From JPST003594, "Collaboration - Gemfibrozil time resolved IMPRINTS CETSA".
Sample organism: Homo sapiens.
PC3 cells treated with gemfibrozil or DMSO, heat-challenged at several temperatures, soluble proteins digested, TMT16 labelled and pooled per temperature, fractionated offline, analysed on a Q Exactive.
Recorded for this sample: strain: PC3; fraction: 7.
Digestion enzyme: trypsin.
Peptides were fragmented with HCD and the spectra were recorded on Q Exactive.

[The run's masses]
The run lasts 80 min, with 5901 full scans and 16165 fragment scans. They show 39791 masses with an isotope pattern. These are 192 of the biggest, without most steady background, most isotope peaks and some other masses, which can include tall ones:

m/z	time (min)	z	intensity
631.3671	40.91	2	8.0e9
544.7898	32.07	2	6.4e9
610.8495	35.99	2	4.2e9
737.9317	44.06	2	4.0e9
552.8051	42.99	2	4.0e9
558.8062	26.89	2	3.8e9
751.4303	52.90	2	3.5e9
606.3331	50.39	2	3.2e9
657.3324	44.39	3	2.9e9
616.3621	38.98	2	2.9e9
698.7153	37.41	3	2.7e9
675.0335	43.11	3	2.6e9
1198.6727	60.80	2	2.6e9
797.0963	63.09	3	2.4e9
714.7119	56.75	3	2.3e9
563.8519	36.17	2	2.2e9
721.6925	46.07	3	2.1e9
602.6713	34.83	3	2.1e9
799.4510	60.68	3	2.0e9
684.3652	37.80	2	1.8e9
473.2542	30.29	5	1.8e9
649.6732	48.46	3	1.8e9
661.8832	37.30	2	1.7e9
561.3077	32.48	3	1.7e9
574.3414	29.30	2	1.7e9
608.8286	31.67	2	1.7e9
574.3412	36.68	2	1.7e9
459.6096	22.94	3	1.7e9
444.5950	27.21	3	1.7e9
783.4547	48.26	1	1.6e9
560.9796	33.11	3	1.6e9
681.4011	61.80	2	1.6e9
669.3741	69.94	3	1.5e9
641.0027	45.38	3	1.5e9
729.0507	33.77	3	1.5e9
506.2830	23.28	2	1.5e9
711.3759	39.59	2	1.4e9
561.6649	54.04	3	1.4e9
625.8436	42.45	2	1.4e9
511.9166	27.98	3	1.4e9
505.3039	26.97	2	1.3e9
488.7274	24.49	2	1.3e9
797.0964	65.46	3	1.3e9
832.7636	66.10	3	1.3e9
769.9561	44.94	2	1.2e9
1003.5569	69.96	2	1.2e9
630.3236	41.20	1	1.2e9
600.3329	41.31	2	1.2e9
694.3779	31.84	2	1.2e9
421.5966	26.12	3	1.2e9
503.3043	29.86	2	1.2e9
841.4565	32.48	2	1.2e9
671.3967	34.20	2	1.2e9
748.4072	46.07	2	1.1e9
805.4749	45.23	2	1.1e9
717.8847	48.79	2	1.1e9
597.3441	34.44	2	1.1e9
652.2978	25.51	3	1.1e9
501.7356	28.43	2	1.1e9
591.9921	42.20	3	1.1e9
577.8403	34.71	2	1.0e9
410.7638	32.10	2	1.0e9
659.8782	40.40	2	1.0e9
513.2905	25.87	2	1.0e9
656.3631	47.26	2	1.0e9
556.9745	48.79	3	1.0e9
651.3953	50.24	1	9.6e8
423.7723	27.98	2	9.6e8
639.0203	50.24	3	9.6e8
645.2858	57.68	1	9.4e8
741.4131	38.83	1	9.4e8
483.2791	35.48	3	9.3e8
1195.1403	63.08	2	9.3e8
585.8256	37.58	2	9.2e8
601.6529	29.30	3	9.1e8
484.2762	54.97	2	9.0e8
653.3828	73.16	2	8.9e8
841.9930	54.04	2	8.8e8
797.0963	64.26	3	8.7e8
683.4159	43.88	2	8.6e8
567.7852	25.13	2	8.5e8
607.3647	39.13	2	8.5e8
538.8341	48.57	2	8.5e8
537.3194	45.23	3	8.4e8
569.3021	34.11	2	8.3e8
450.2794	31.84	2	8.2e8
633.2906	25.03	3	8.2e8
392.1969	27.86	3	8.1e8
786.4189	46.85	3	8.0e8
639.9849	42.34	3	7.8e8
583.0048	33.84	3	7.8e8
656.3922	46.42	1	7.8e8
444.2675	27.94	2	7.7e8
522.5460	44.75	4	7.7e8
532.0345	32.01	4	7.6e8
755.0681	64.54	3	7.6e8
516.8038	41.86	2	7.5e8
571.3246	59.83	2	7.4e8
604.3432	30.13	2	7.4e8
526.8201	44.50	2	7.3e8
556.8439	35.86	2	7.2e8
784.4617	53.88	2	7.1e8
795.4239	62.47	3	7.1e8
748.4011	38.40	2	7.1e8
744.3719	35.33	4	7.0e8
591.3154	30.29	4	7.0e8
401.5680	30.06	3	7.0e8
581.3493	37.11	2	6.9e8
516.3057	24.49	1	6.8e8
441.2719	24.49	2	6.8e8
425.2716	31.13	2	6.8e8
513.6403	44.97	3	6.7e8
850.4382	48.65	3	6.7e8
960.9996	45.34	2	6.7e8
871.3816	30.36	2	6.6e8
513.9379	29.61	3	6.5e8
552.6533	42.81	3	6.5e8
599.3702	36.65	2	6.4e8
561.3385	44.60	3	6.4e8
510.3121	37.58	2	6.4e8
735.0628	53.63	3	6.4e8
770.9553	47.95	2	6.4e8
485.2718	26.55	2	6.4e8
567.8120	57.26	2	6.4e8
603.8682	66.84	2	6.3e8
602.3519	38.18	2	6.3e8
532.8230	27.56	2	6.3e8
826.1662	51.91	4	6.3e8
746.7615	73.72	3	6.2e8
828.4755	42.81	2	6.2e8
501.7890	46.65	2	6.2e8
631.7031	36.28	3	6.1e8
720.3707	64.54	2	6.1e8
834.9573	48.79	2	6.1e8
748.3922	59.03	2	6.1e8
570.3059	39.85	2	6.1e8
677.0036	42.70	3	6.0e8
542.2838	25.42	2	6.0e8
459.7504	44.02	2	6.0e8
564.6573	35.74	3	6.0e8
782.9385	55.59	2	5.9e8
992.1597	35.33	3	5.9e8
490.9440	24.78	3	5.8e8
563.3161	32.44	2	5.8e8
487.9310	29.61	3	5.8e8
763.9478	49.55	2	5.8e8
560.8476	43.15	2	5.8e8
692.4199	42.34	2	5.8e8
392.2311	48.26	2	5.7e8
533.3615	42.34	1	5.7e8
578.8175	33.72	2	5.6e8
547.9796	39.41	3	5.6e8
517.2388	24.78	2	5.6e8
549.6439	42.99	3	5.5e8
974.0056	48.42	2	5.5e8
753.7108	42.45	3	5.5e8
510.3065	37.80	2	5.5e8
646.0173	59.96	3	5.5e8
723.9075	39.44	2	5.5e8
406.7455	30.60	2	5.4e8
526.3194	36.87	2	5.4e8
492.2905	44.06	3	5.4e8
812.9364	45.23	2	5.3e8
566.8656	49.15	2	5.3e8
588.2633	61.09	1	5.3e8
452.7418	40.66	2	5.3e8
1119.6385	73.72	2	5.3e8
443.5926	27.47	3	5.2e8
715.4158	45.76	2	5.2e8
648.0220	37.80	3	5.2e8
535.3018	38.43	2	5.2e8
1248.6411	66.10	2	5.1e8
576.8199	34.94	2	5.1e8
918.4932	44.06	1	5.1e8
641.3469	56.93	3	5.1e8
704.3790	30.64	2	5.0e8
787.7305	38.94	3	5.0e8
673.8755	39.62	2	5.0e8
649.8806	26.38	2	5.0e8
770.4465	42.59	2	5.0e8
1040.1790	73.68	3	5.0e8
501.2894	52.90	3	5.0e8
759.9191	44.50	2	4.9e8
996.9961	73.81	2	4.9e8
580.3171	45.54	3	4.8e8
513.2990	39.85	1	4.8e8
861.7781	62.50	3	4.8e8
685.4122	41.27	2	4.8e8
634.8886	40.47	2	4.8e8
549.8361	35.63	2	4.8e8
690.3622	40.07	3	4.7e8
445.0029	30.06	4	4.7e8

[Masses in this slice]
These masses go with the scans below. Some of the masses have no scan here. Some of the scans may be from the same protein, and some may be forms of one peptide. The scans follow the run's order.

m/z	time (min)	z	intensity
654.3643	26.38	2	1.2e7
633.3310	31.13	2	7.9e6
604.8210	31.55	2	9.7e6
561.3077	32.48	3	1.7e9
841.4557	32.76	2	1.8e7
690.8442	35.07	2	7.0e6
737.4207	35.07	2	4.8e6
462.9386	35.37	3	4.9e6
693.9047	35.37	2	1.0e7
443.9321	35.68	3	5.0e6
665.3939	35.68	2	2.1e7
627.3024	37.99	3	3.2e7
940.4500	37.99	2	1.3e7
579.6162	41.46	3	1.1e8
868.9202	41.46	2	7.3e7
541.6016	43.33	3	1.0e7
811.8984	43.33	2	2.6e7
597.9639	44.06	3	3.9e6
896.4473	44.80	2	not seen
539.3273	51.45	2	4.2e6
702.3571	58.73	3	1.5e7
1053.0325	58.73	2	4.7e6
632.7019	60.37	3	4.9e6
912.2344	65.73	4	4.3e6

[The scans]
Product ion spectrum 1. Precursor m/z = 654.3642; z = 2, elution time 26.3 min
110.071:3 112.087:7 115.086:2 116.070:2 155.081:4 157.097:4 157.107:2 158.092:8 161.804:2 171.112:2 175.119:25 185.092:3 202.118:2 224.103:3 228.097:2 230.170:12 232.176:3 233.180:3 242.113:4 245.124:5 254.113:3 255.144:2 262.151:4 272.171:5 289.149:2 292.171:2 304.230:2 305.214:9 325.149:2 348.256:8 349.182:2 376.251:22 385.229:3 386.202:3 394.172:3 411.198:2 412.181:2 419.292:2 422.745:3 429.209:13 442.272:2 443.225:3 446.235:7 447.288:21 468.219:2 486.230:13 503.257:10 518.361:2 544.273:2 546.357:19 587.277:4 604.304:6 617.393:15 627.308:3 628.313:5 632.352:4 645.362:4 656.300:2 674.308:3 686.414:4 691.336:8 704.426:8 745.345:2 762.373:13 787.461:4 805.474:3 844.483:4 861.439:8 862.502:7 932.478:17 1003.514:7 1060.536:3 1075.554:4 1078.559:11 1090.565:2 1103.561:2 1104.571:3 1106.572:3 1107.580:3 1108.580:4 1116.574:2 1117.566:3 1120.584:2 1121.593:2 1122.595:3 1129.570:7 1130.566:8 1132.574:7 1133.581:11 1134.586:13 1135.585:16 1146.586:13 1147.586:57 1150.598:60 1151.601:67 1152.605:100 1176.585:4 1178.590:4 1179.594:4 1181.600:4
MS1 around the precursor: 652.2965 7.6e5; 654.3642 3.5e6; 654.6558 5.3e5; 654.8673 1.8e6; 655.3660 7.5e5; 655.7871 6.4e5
Identified fragments:
175.119 y1
262.151 y2
349.182 y3
446.235 y4
503.257 y5
604.304 y6
691.336 y7
762.373 y8
861.439 y9
932.478 y10
376.251 b1
447.288 b2
546.357 b3
617.393 b4
704.426 b5
805.474 b6
862.502 b7
157.107 y1-H2O
158.092 y1-NH3
245.124 y2-NH3
429.209 y4-NH3
486.230 y5-NH3
587.277 y6-NH3
674.308 y7-NH3
745.345 y8-NH3
686.414 b5-H2O
787.461 b6-H2O
844.483 b7-H2O
348.256 a1
419.292 a2
518.361 a3
645.362 prec-H2O 2+
224.103 GPS-H2O internal
242.113 GPS internal
112.087 imm R-NH3
305.214 cleaved tag
Possible identities:
  [+304.2071]-AAVASTGPSSR (very high, 99%)
From: Microtubule-associated protein 4 (MAP4, P27816)

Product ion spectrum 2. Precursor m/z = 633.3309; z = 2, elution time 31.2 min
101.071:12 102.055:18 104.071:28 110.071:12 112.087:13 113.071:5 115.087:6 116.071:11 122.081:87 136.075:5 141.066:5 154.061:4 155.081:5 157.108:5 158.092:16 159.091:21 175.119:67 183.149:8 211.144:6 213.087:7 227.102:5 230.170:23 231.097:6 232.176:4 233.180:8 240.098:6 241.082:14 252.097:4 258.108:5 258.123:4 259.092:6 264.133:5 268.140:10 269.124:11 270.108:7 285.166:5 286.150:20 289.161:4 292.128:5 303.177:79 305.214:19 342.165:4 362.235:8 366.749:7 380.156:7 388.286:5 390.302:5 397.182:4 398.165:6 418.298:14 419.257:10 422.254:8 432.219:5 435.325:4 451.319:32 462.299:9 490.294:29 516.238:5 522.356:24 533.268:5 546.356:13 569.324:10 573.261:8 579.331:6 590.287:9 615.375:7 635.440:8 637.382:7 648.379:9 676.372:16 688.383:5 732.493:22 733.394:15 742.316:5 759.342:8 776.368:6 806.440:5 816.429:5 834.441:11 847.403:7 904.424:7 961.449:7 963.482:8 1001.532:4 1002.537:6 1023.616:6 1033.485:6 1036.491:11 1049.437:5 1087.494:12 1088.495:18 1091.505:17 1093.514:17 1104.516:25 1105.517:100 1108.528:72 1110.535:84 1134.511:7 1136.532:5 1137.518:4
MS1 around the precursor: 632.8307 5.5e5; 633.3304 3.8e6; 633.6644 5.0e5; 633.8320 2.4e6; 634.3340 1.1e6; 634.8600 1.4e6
Identified fragments:
175.119 y1
303.177 y2
432.219 y3
533.268 y4
590.287 y5
776.368 y6
847.403 y7
904.424 y8
362.235 b1
419.257 b2
490.294 b3
676.372 b4
733.394 b5
834.441 b6
963.482 b7
157.108 y1-H2O
158.092 y1-NH3
285.166 y2-H2O
286.150 y2-NH3
516.238 y4-NH3
573.261 y5-NH3
759.342 y6-NH3
816.429 b6-H2O
462.299 a3
648.379 a4
806.440 a6
101.071 imm Q
102.055 imm E
112.087 imm R-NH3
159.091 imm W
305.214 cleaved tag
Possible identities:
  [+304.2071]-GGAWGTEQR (very high, 99%)
From: Galectin-1 (LGALS1, P09382)

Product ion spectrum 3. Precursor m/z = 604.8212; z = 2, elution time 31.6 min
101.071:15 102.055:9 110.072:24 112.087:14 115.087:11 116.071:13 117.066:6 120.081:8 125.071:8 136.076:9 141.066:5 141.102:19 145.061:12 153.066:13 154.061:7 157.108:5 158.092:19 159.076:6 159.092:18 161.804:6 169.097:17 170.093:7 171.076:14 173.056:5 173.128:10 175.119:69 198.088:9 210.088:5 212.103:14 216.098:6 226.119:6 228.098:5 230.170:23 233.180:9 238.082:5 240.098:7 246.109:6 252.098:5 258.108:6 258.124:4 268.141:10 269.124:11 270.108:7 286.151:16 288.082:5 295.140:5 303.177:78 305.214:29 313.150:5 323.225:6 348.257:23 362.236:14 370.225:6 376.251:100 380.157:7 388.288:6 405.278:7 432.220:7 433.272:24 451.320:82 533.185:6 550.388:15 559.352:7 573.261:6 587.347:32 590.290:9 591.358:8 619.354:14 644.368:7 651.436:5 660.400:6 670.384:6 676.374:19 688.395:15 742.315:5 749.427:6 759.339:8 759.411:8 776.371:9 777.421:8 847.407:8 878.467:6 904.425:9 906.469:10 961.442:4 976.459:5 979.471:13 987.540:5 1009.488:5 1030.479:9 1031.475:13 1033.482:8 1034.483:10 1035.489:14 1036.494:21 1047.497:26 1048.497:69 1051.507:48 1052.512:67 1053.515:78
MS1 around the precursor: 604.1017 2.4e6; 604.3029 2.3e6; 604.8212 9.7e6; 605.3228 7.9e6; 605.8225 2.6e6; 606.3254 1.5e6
Relative to scan 2, the neutral mass is about 57.02 Da lighter. Recurring here: scan 2's b1, y1, y2, y3, y5, y6 and y7. Shifted by that mass: scan 2's b3 to 433.272 (b2 here), b4 to 619.354 (b3 here), b5 to 676.374 (b4 here), b6 to 777.421 (b5 here), b7 to 906.469 (b6 here).
Identified fragments:
175.119 y1
303.177 y2
432.220 y3
590.290 y5
776.371 y6
847.407 y7
362.236 b1
433.272 b2
619.354 b3
676.374 b4
777.421 b5
906.469 b6
157.108 y1-H2O
158.092 y1-NH3
286.151 y2-NH3
573.261 y5-NH3
759.339 y6-NH3
759.411 b5-H2O
405.278 a2
591.358 a3
749.427 a5
878.467 a6
101.071 imm Q
102.055 imm E
112.087 imm R-NH3
159.092 imm W
305.214 cleaved tag
Possible identities:
  [+304.2071]-GAWGTEQR (very high, 99%)
From: Galectin-1 (LGALS1, P09382)

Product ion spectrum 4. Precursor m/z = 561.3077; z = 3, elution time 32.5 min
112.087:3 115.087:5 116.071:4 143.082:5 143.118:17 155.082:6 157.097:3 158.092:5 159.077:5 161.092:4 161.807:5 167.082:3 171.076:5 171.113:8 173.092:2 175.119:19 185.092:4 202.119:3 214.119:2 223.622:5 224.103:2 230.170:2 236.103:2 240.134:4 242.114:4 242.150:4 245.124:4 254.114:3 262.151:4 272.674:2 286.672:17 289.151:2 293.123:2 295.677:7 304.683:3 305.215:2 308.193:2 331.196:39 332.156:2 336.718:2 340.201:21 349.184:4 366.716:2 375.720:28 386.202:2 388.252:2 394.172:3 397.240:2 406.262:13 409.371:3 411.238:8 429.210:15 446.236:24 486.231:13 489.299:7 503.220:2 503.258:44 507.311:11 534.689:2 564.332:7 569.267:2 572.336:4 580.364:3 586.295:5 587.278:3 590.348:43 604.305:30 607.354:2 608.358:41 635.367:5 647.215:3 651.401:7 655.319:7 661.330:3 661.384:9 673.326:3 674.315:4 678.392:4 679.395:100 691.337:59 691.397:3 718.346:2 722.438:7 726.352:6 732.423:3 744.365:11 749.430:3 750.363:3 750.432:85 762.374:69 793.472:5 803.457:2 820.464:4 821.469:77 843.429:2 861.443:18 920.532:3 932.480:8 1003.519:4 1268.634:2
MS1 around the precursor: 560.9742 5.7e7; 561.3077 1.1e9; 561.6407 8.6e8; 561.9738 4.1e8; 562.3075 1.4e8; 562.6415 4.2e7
Relative to scan 1, this peptide measures about 374.19 Da heavier. The peaks in common include scan 1's y3, y4, y5, y6, y7, y8, y9 and y10. Shifted by that mass: that scan's b1 to 750.432 (b5 here), b2 to 821.469 (b6 here), b3 to 920.532 (b7 here).
Identified fragments:
175.119 y1
262.151 y2
349.184 y3
446.236 y4
223.622 y4 2+
503.258 y5
604.305 y6
691.337 y7
762.374 y8
861.443 y9
932.480 y10
1003.519 y11
406.262 b1
507.311 b2
608.358 b3
679.395 b4
750.432 b5
821.469 b6
920.532 b7
158.092 y1-NH3
245.124 y2-NH3
332.156 y3-NH3
429.210 y4-NH3
486.231 y5-NH3
586.295 y6-H2O
587.278 y6-NH3
673.326 y7-H2O
674.315 y7-NH3
744.365 y8-H2O
843.429 y9-H2O
489.299 b2-H2O
590.348 b3-H2O
661.384 b4-H2O
732.423 b5-H2O
803.457 b6-H2O
580.364 a3
651.401 a4
722.438 a5
793.472 a6
115.087 AA-CO internal
143.082 AA internal
143.118 AV-CO internal
155.082 GP internal
157.097 PS-CO internal
159.077 AS internal
167.082 PS-H2O internal
171.113 AV internal
173.092 TA internal
185.092 PS internal
214.119 AAA internal
224.103 GPS-H2O internal
242.114 GPS internal
242.150 AAV internal
112.087 imm R-NH3
305.215 cleaved tag
Possible identities:
  [+304.2071]-TTTAAAVASTGPSSR (very high, 99%)
From: Microtubule-associated protein 4 (MAP4, P27816)

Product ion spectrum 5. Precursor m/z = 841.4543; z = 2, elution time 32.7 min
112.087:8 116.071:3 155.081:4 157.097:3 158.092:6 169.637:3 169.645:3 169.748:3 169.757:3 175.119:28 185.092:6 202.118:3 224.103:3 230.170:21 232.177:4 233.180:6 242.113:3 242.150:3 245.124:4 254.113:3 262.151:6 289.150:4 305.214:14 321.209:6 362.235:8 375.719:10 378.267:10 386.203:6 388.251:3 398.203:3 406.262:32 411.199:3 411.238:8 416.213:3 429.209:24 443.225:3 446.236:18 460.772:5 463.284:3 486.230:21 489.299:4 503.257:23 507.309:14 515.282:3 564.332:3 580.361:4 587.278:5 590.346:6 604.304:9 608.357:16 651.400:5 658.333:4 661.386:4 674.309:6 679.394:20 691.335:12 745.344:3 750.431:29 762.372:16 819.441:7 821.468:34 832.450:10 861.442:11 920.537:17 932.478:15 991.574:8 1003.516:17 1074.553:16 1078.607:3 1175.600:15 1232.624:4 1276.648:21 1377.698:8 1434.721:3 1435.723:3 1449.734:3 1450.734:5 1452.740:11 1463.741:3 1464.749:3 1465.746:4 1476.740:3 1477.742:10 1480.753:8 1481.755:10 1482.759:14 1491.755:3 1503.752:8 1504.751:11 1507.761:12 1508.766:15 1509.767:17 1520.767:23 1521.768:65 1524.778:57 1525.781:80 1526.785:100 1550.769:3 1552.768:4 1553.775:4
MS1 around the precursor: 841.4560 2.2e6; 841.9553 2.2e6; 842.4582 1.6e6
The same neutral mass as scan 4, at another charge and at about the same time. Shared peaks include that scan's y4, y5, y6, y7, y8, y9, y10 and y11.
Identified fragments:
175.119 y1
262.151 y2
446.236 y4
503.257 y5
604.304 y6
691.335 y7
762.372 y8
861.442 y9
932.478 y10
1003.516 y11
1074.553 y12
1175.600 y13
1276.648 y14
406.262 b1
507.309 b2
608.357 b3
679.394 b4
750.431 b5
821.468 b6
920.537 b7
991.574 b8
1078.607 b9
158.092 y1-NH3
245.124 y2-NH3
429.209 y4-NH3
486.230 y5-NH3
587.278 y6-NH3
674.309 y7-NH3
745.344 y8-NH3
489.299 b2-H2O
590.346 b3-H2O
661.386 b4-H2O
378.267 a1
580.361 a3
651.400 a4
832.450 prec-H2O 2+
155.081 GP internal
157.097 PS-CO internal
185.092 PS internal
224.103 GPS-H2O internal
242.113 GPS internal
242.150 AAV internal
112.087 imm R-NH3
305.214 cleaved tag
Possible identities:
  [+304.2071]-TTTAAAVASTGPSSR (very high, 99%)
From: Microtubule-associated protein 4 (MAP4, P27816)

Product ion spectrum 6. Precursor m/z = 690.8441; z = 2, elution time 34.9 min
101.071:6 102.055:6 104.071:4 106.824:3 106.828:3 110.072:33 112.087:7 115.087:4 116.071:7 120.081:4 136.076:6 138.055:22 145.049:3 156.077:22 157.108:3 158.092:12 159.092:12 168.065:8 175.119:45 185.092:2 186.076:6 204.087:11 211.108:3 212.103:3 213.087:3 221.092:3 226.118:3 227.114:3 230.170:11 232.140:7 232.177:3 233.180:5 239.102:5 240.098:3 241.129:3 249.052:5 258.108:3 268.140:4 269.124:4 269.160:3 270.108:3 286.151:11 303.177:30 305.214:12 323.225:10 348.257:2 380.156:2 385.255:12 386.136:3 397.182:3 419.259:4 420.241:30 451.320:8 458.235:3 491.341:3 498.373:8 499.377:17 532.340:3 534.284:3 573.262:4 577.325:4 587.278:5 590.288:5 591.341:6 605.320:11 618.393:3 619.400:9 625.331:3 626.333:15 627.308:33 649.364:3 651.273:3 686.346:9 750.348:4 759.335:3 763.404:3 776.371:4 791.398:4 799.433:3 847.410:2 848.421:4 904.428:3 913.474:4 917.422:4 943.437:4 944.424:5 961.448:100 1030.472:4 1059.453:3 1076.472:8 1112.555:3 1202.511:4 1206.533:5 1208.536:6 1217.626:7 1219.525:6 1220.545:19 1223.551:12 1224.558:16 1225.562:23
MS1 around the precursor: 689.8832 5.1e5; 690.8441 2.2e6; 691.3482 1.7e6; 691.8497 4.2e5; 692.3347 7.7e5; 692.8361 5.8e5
Relative to scan 2, the neutral mass is about 115.03 Da heavier. The peaks in common include that scan's y1, y2, y5, y6, y7 and y8. Shifted by that mass: that scan's b2 to 534.284 (b3 here), b3 to 605.320 (b4 here), b4 to 791.398 (b5 here), b5 to 848.421 (b6 here).
Identified fragments:
175.119 y1
303.177 y2
590.288 y5
776.371 y6
847.410 y7
904.428 y8
961.448 y9
420.241 b1
534.284 b3
605.320 b4
791.398 b5
848.421 b6
157.108 y1-H2O
158.092 y1-NH3
286.151 y2-NH3
573.262 y5-NH3
759.335 y6-NH3
943.437 y9-H2O
944.424 y9-NH3
577.325 a4
763.404 a5
101.071 imm Q
102.055 imm E
112.087 imm R-NH3
159.092 imm W
305.214 cleaved tag
Possible identities:
  [+304.2071]-DGGAWGTEQR (very high, 99%)
From: Galectin-1 (LGALS1, P09382)

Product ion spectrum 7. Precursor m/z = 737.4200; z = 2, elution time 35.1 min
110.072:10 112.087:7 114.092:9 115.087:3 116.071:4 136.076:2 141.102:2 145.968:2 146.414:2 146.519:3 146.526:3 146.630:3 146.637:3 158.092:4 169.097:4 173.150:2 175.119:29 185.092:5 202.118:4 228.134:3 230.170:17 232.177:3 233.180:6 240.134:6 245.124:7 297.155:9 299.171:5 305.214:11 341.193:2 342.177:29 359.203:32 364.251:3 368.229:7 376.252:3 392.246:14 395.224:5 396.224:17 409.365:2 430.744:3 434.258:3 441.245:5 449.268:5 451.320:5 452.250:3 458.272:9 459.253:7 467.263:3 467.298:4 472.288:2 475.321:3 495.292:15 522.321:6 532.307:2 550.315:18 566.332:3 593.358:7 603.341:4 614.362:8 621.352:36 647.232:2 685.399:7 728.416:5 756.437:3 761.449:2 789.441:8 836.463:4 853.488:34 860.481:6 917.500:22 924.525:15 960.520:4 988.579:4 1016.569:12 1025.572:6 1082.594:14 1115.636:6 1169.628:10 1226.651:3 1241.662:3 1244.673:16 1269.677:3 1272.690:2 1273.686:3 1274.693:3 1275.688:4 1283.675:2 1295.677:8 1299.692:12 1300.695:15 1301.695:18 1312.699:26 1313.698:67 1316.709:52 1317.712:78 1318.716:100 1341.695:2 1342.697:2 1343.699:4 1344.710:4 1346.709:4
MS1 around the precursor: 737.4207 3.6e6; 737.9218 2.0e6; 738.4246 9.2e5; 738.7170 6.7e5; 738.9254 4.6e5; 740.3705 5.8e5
Identified fragments:
175.119 y1
359.203 y3
458.272 y4
614.362 y6
685.399 y7
756.437 y8
853.488 y9
924.525 y10
1025.572 y11
1082.594 y12
392.246 b1
449.268 b2
550.315 b3
621.352 b4
789.441 b6
860.481 b7
917.500 b8
1016.569 b9
1115.636 b10
158.092 y1-NH3
245.124 y2-NH3
341.193 y3-H2O
342.177 y3-NH3
441.245 y4-NH3
299.171 y6-NH3 2+
836.463 y9-NH3
532.307 b3-H2O
603.341 b4-H2O
364.251 a1
522.321 a3
593.358 a4
761.449 a6
988.579 a9
728.416 prec-H2O 2+
228.134 AGV internal
240.134 APA internal
297.155 PAAG internal
396.224 PAAGV internal
495.292 PAAGVV internal
112.087 imm R-NH3
305.214 cleaved tag
Possible identities:
  [+304.2071]-SGTAPAAGVVPSR (very high, 99%)
From: Microtubule-associated protein 4 (MAP4, P27816)

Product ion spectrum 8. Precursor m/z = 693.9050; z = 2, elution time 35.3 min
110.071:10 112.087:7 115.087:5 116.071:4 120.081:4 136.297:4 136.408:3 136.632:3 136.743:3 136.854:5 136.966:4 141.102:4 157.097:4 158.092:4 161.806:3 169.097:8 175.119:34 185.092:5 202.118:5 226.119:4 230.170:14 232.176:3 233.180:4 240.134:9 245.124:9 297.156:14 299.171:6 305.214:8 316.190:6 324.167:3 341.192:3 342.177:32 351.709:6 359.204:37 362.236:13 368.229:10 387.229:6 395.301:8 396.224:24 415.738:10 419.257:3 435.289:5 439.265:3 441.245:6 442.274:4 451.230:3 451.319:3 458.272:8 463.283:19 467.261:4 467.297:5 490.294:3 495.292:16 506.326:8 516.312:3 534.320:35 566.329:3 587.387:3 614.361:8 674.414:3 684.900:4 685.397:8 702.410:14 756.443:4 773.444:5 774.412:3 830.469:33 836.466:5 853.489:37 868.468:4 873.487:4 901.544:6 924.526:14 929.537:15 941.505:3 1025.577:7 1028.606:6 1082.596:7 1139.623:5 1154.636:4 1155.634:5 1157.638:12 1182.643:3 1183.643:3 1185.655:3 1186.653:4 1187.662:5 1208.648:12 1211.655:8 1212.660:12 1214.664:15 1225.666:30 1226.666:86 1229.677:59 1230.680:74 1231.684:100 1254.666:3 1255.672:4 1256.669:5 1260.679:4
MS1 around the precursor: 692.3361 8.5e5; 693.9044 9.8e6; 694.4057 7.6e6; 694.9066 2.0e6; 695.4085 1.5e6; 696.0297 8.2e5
Compared with scan 7, the neutral mass is about 87.03 Da lighter. The peaks in common include that scan's y3, y4, y6, y7, y8, y9, y10 and y11. Moved by the same mass: scan 7's b2 to 362.236 (b1 here), b3 to 463.283 (b2 here), b4 to 534.320 (b3 here), b6 to 702.410 (b5 here), b7 to 773.444 (b6 here).
Identified fragments:
175.119 y1
359.204 y3
458.272 y4
614.361 y6
685.397 y7
756.443 y8
853.489 y9
924.526 y10
1025.577 y11
362.236 b1
463.283 b2
534.320 b3
702.410 b5
773.444 b6
830.469 b7
929.537 b8
1028.606 b9
158.092 y1-NH3
245.124 y2-NH3
341.192 y3-H2O
342.177 y3-NH3
441.245 y4-NH3
299.171 y6-NH3 2+
836.466 y9-NH3
516.312 b3-H2O
435.289 a2
506.326 a3
674.414 a5
901.544 a8
684.900 prec-H2O 2+
240.134 APA internal
297.156 PAAG internal
396.224 PAAGV internal
495.292 PAAGVV internal
112.087 imm R-NH3
305.214 cleaved tag
Possible identities:
  [+304.2071]-GTAPAAGVVPSR (very high, 99%)
From: Microtubule-associated protein 4 (MAP4, P27816)

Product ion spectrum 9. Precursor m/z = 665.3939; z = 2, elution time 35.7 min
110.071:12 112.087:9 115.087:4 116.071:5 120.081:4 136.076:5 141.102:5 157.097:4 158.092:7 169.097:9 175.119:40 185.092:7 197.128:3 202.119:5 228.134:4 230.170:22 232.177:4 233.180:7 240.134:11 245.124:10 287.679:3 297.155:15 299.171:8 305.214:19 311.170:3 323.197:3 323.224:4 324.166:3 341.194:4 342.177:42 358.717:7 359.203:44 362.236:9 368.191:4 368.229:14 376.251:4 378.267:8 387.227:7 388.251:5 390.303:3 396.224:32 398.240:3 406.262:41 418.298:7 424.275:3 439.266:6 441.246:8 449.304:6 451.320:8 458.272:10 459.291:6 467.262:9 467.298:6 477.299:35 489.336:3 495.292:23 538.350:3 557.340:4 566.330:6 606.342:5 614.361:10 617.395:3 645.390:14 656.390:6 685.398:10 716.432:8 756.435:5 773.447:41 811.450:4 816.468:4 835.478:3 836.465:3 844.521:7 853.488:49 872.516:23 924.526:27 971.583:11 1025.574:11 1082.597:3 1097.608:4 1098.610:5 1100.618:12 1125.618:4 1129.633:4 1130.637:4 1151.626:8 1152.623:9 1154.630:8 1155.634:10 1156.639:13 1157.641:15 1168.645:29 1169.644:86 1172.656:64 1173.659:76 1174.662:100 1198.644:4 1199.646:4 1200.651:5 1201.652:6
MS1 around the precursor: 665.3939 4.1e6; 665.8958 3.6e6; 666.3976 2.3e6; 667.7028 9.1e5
Against scan 8, this peptide measures about 57.02 Da lighter. Shared peaks include that scan's y1, y3, y4, y6, y7, y8, y9 and y10. Moved by the same mass: that scan's b2 to 406.262 (b1 here), b3 to 477.299 (b2 here), b5 to 645.390 (b4 here), b6 to 716.432 (b5 here), b7 to 773.447 (b6 here).
Identified fragments:
175.119 y1
359.203 y3
458.272 y4
557.340 y5
614.361 y6
685.398 y7
756.435 y8
853.488 y9
924.526 y10
406.262 b1
477.299 b2
645.390 b4
716.432 b5
773.447 b6
872.516 b7
971.583 b8
158.092 y1-NH3
245.124 y2-NH3
341.194 y3-H2O
342.177 y3-NH3
441.246 y4-NH3
299.171 y6-NH3 2+
835.478 y9-H2O
836.465 y9-NH3
459.291 b2-H2O
378.267 a1
449.304 a2
617.395 a4
844.521 a7
656.390 prec-H2O 2+
228.134 AGV internal
240.134 APA internal
297.155 PAAG internal
311.170 APAA internal
396.224 PAAGV internal
495.292 PAAGVV internal
112.087 imm R-NH3
305.214 cleaved tag
Possible identities:
  [+304.2071]-TAPAAGVVPSR (very high, 99%)
From: Microtubule-associated protein 4 (MAP4, P27816)

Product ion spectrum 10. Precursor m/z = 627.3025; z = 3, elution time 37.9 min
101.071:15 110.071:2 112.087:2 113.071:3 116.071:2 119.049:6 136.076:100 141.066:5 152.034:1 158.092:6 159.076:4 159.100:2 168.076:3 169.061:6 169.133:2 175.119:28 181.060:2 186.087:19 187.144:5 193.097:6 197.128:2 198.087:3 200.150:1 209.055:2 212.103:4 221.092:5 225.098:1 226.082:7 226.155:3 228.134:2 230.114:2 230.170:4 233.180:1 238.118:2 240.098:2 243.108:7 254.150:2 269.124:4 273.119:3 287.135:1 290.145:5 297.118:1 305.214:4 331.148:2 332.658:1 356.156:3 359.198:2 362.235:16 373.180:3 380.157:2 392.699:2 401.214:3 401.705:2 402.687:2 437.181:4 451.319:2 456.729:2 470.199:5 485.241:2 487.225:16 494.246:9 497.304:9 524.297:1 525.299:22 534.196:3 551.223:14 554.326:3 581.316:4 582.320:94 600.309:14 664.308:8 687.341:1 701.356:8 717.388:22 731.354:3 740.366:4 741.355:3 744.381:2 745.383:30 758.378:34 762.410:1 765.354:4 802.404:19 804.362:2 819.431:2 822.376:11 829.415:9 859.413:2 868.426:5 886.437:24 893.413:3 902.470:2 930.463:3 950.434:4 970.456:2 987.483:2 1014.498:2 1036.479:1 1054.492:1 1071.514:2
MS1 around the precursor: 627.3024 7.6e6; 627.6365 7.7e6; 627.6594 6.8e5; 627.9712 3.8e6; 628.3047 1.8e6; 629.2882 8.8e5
Identified fragments:
175.119 y1
290.145 y2
437.181 y3
551.223 y4
664.308 y5
332.658 y5 2+
765.354 y6
822.376 y7
893.413 y8
950.434 y9
362.235 b1
525.299 b2
582.320 b3
745.383 b4
802.404 b5
930.463 b6
987.483 b7
158.092 y1-NH3
273.119 y2-NH3
373.180 y3-CH4SO
487.225 y4-CH4SO
534.196 y4-NH3
600.309 y5-CH4SO
701.356 y6-CH4SO
758.378 y7-CH4SO
804.362 y7-H2O
402.687 y7-H2O 2+
829.415 y8-CH4SO
886.437 y9-CH4SO
1014.498 y10-CH4SO
1071.514 y11-CH4SO
970.456 b7-NH3
497.304 a2
554.326 a3
717.388 a4
902.470 a6
141.066 GT-H2O internal
159.076 GT internal
186.087 GQ internal
193.097 YG-CO internal
212.103 AGT-H2O internal
221.092 YG internal
228.134 LN internal
230.114 AGT internal
243.108 GQG internal
287.135 GAGT internal
101.071 imm Q
112.087 imm R-NH3
136.076 imm Y
305.214 cleaved tag
Possible identities:
  [+304.2071]-GYGYGQGAGTLNM[+15.9949]DR (very high, 99%)
From: Cysteine and glycine-rich protein 2 (CSRP2, Q16527)

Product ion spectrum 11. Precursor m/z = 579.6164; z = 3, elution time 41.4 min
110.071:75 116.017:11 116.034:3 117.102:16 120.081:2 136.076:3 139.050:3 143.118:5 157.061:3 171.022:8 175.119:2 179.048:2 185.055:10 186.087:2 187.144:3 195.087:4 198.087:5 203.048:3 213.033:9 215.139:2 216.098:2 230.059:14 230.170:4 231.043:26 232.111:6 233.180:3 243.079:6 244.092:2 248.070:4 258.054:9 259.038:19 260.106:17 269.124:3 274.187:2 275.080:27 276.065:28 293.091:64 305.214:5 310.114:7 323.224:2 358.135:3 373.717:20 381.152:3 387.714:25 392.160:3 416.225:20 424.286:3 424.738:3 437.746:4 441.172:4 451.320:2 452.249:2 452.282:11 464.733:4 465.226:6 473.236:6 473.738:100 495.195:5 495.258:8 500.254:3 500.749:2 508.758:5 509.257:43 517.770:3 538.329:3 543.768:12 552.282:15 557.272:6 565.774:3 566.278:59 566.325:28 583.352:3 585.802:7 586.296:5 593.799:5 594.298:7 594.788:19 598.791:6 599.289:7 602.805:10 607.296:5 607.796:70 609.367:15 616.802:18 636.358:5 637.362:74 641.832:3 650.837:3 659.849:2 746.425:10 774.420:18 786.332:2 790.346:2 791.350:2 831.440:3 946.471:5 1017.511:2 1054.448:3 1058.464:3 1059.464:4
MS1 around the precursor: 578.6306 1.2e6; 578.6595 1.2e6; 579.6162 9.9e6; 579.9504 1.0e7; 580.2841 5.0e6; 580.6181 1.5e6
Identified fragments:
293.091 y2
392.160 y3
452.282 b1
566.325 b2
637.362 b3
774.420 b4
387.714 b4 2+
831.440 b5
416.225 b5 2+
946.471 b6
473.738 b6 2+
1017.511 b7
509.257 b7 2+
566.278 b8 2+
616.802 b9 2+
116.034 y1-NH3
275.080 y2-H2O
276.065 y2-NH3
464.733 b6-H2O 2+
465.226 b6-NH3 2+
500.254 b7-H2O 2+
557.272 b8-H2O 2+
607.796 b9-H2O 2+
424.286 a1
538.329 a2
609.367 a3
746.425 a4
186.087 NA internal
187.144 TI-CO internal
195.087 HG internal
198.087 NT-H2O internal
215.139 TI internal
216.098 NT internal
232.111 VC[+57.0215]-CO internal
244.092 GDA internal
260.106 VC[+57.0215] internal
310.114 HGD internal
358.135 GDAN internal
381.152 AHGD internal
110.071 imm H
120.081 imm F
305.214 cleaved tag
Possible identities:
  [+304.2071]-FNAHGDANTIVC[+57.0215]N (very high, 99%)
From: Galectin-1 (LGALS1, P09382)

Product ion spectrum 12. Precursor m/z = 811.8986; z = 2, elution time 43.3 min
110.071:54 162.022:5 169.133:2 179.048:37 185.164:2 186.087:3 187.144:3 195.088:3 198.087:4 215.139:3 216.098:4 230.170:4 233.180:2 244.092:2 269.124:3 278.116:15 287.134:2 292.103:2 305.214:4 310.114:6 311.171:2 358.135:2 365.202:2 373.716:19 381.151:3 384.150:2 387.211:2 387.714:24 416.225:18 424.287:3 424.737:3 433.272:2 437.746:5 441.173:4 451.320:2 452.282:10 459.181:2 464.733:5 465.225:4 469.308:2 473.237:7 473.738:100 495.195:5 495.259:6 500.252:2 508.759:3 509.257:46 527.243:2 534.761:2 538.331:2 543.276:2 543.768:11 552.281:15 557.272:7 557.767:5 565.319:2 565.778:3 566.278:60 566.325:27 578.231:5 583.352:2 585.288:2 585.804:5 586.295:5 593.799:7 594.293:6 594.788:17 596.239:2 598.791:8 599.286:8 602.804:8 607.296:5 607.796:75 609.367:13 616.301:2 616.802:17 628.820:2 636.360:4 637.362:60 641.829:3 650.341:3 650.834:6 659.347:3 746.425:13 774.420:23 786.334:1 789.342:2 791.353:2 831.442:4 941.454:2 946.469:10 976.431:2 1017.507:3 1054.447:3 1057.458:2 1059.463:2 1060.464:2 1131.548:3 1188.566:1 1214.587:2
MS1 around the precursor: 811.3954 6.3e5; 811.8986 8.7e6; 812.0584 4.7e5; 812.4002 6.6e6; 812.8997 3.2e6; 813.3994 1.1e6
Against scan 11, the neutral mass is about 114.04 Da lighter. Shared peaks include scan 11's b4, b5, b6, b6 2+, b7, b7 2+, b8 2+ and b9 2+. Moved by the same mass: that scan's y2 to 179.048 (y1 here), y3 to 278.116 (y2 here).
Identified fragments:
179.048 y1
278.116 y2
452.282 b1
566.325 b2
637.362 b3
774.420 b4
831.442 b5
946.469 b6
473.738 b6 2+
1017.507 b7
509.257 b7 2+
1131.548 b8
566.278 b8 2+
616.802 b9 2+
464.733 b6-H2O 2+
465.225 b6-NH3 2+
500.252 b7-H2O 2+
557.272 b8-H2O 2+
557.767 b8-NH3 2+
1214.587 b9-H2O
607.796 b9-H2O 2+
424.287 a1
538.331 a2
609.367 a3
746.425 a4
186.087 NA internal
187.144 TI-CO internal
195.088 HG internal
198.087 NT-H2O internal
215.139 TI internal
216.098 NT internal
244.092 GDA internal
269.124 ANT-H2O internal
287.134 ANT internal
310.114 HGD internal
358.135 GDAN internal
381.151 AHGD internal
110.071 imm H
305.214 cleaved tag
Possible identities:
  [+304.2071]-FNAHGDANTIVC[+57.0215] (very high, 99%)
From: Galectin-1 (LGALS1, P09382)

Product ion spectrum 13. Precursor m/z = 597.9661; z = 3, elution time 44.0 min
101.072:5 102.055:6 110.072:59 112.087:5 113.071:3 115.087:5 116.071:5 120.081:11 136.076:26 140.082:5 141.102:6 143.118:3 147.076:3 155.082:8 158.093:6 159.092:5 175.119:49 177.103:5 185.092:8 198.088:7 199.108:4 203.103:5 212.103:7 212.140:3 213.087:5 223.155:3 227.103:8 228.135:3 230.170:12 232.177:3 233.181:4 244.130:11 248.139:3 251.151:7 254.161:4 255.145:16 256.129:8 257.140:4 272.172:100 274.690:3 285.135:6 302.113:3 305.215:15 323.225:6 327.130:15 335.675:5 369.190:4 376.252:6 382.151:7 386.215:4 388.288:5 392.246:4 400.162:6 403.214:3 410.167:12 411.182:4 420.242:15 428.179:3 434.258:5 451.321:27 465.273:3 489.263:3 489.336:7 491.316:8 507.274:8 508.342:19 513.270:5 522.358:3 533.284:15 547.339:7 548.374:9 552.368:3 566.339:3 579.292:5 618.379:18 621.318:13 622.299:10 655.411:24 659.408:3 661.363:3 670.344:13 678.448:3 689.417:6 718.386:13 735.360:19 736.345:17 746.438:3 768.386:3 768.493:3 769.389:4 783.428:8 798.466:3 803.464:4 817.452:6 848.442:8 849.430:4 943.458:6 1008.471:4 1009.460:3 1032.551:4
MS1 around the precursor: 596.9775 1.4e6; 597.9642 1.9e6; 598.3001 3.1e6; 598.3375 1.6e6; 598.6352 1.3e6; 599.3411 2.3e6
Identified fragments:
175.119 y1
272.172 y2
386.215 y3
533.284 y4
670.344 y5
335.675 y5 2+
783.428 y6
943.458 y7
420.242 b1
507.274 b2
621.318 b3
736.345 b4
849.430 b5
1009.460 b6
158.093 y1-NH3
254.161 y2-H2O
255.145 y2-NH3
369.190 y3-NH3
489.263 b2-H2O
392.246 a1
212.103 NP internal
223.155 LH-CO internal
251.151 LH internal
257.140 HF-CO internal
285.135 HF internal
411.182 C[+57.0215]LH internal
110.072 imm H
112.087 imm R-NH3
120.081 imm F
305.215 cleaved tag
Possible identities:
  [+304.2071]-DSNN[+0.9840]LC[+57.0215]LHFNPR (low, 55%)
  [+304.2071]-DSN[+0.9840]NLC[+57.0215]LHFNPR (very low, 25%)
  [+304.2071]-DSNNLC[+57.0215]LHFNPR as its M+1 isotope (very low, 20%)
From: Galectin-1 (LGALS1, P09382)

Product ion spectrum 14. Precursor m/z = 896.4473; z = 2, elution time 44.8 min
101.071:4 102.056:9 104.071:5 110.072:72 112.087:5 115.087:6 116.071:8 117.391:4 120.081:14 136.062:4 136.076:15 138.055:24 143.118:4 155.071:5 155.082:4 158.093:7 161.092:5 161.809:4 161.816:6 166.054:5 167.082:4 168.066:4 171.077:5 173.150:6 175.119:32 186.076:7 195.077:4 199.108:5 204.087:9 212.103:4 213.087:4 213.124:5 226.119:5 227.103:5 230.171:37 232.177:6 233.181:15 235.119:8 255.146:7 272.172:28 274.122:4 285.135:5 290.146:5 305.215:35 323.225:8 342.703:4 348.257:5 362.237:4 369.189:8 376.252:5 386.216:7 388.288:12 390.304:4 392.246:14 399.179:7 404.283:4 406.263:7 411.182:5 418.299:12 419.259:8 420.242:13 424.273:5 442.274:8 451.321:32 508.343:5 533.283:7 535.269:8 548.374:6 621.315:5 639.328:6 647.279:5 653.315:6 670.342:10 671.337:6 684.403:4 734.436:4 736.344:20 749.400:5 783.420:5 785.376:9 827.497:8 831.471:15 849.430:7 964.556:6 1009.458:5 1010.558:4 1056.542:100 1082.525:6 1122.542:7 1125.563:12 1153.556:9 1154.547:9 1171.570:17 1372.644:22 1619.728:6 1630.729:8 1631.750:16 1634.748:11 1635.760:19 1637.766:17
Identified fragments:
175.119 y1
272.172 y2
386.216 y3
533.283 y4
670.342 y5
783.420 y6
1056.542 y8
1171.570 y9
1372.644 y11
420.242 b1
621.315 b3
736.344 b4
849.430 b5
1009.458 b6
1122.542 b7
158.093 y1-NH3
255.146 y2-NH3
369.189 y3-NH3
653.315 y5-NH3
1154.547 y9-NH3
392.246 a1
212.103 NP internal
274.122 LC[+57.0215] internal
285.135 HF internal
399.179 HFN internal
411.182 C[+57.0215]LH internal
110.072 imm H
112.087 imm R-NH3
120.081 imm F
305.215 cleaved tag
Possible identities:
  [+304.2071]-DSNN[+0.9840]LC[+57.0215]LHFNPR (high, 90%)
From: Galectin-1 (LGALS1, P09382)

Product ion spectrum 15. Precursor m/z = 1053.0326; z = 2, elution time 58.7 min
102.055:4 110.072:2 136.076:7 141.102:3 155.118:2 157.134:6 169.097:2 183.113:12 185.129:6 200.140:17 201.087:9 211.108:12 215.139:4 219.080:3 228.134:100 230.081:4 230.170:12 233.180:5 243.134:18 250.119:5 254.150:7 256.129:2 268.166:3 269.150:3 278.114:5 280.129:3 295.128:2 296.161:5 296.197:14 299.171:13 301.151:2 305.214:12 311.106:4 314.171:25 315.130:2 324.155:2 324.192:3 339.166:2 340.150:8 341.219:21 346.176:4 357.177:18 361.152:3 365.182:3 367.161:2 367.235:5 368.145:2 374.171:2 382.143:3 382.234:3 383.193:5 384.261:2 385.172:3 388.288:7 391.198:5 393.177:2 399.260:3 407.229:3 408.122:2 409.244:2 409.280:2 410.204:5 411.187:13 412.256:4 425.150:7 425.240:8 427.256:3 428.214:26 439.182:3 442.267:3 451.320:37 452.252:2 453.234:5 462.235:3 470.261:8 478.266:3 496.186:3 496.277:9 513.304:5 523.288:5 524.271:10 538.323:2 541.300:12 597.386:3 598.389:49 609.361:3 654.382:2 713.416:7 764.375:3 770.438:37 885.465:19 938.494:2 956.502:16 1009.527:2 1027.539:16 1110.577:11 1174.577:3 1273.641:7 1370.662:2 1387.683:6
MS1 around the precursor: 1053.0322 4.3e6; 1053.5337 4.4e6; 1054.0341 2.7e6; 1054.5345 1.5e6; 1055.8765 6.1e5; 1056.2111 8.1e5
Identified fragments:
451.320 y1
598.389 y2
713.416 y3
770.438 y4
885.465 y5
956.502 y6
1027.539 y7
1174.577 y8
228.134 b2
341.219 b3
470.261 b4
541.300 b5
654.382 b6
938.494 y6-H2O
1009.527 y7-H2O
1110.577 y8-CH4SO
1273.641 y9-CH4SO
1387.683 y10-CH4SO
211.108 b2-NH3
324.192 b3-NH3
452.252 b4-H2O
453.234 b4-NH3
523.288 b5-H2O
524.271 b5-NH3
200.140 a2
442.267 a4
513.304 a5
157.134 AI-CO internal
185.129 AI internal
201.087 EA internal
215.139 LE-CO internal
219.080 M[+15.9949]A internal
243.134 LE internal
250.119 NY-CO internal
278.114 NY internal
296.161 LEA-H2O internal
299.171 AIN internal
311.106 YM[+15.9949] internal
314.171 LEA internal
315.130 AADG internal
339.166 NLE-H2O internal
357.177 NLE internal
382.143 YM[+15.9949]A internal
391.198 INY internal
425.150 NYM[+15.9949] internal
427.256 LEAI internal
428.214 NLEA internal
462.235 AINY internal
496.186 NYM[+15.9949]A internal
102.055 imm E
136.076 imm Y
305.214 cleaved tag
Possible identities:
  LNLEAINYM[+15.9949]AADGDFK[+304.2071] (very high, 99%)
From: Galectin-1 (LGALS1, P09382)

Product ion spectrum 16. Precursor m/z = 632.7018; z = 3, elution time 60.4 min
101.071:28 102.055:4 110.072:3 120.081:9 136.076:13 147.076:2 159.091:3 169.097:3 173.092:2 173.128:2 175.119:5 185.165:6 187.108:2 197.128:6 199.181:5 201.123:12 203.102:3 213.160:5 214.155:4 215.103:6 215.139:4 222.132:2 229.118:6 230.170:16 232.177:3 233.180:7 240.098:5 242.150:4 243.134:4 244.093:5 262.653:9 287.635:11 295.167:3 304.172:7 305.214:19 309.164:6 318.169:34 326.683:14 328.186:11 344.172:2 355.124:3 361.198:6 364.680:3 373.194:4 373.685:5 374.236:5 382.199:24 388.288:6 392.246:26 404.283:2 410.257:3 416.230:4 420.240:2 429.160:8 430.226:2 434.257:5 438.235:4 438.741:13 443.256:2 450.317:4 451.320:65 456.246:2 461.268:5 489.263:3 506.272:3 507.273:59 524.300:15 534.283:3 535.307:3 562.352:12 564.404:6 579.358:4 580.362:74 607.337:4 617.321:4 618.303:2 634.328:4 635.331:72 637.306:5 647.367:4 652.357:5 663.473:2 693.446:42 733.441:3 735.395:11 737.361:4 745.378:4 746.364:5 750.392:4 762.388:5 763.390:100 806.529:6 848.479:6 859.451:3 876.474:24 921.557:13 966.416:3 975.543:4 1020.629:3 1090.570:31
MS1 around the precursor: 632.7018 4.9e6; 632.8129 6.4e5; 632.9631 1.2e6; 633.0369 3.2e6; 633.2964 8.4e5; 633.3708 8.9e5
Identified fragments:
451.320 y1
580.362 y2
693.446 y3
806.529 y4
921.557 y5
1020.629 y6
392.246 b1
507.273 b2
635.331 b3
763.390 b4
876.474 b5
975.543 b6
1090.570 b7
562.352 y2-H2O
489.263 b2-H2O
617.321 b3-H2O
618.303 b3-NH3
745.378 b4-H2O
746.364 b4-NH3
859.451 b5-NH3
607.337 a3
735.395 a4
848.479 a5
185.165 LV-CO internal
187.108 VD-CO internal
201.123 DI-CO internal
213.160 LV internal
214.155 QL-CO internal
215.103 VD internal
215.139 IE-CO internal
229.118 DI internal
242.150 QL internal
243.134 IE internal
244.093 N[+0.9840]Q internal
328.186 LVD internal
456.246 QLVD internal
101.071 imm Q
102.055 imm E
305.214 cleaved tag
Possible identities:
  [+304.2071]-SN[+0.9840]QQLVDIIEK[+304.2071] (very high, 99%)
From: Proteasome activator complex subunit 3 (PSME3, P61289)

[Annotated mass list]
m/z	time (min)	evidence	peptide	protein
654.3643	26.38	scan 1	[+304.2071]-AAVASTGPSSR	MAP4
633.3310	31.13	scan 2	[+304.2071]-GGAWGTEQR	LGALS1
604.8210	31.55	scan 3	[+304.2071]-GAWGTEQR	LGALS1
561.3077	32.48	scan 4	[+304.2071]-TTTAAAVASTGPSSR	MAP4
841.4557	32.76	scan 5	[+304.2071]-TTTAAAVASTGPSSR	MAP4
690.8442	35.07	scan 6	[+304.2071]-DGGAWGTEQR	LGALS1
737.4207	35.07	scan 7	[+304.2071]-SGTAPAAGVVPSR	MAP4
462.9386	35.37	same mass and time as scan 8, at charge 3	[+304.2071]-GTAPAAGVVPSR	MAP4
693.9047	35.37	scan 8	[+304.2071]-GTAPAAGVVPSR	MAP4
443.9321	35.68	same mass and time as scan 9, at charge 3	[+304.2071]-TAPAAGVVPSR	MAP4
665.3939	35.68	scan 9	[+304.2071]-TAPAAGVVPSR	MAP4
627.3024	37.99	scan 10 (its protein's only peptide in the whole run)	[+304.2071]-GYGYGQGAGTLNM[+15.9949]DR	CSRP2 (rests on one peptide)
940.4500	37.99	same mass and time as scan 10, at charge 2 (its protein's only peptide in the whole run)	[+304.2071]-GYGYGQGAGTLNM[+15.9949]DR	CSRP2 (rests on one peptide)
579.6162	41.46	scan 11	[+304.2071]-FNAHGDANTIVC[+57.0215]N	LGALS1
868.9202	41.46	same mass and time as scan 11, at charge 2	[+304.2071]-FNAHGDANTIVC[+57.0215]N	LGALS1
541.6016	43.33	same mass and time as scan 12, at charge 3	[+304.2071]-FNAHGDANTIVC[+57.0215]	LGALS1
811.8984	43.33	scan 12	[+304.2071]-FNAHGDANTIVC[+57.0215]	LGALS1
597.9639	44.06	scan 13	[+304.2071]-DSNN[+0.9840]LC[+57.0215]LHFNPR (modification uncertain)	LGALS1
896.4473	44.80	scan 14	[+304.2071]-DSNN[+0.9840]LC[+57.0215]LHFNPR	LGALS1
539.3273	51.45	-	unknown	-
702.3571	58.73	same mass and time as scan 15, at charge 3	LNLEAINYM[+15.9949]AADGDFK[+304.2071]	LGALS1
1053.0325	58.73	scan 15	LNLEAINYM[+15.9949]AADGDFK[+304.2071]	LGALS1
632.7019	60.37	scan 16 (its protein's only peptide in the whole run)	[+304.2071]-SN[+0.9840]QQLVDIIEK[+304.2071]	PSME3 (rests on one peptide)
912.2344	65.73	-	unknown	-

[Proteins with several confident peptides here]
- Scans 1, 4, 5, 7, 8 and 9: 5 peptides of Microtubule-associated protein 4 (MAP4, P27816). These scans cover residues 810-824 and 876-888 of its 1152 residues.
- Scans 2, 3, 6, 11, 12, 13, 14 and 15: 7 peptides of Galectin-1 (LGALS1, P09382). These scans cover residues 38-62, 65-74 and 113-128 of its 135 residues.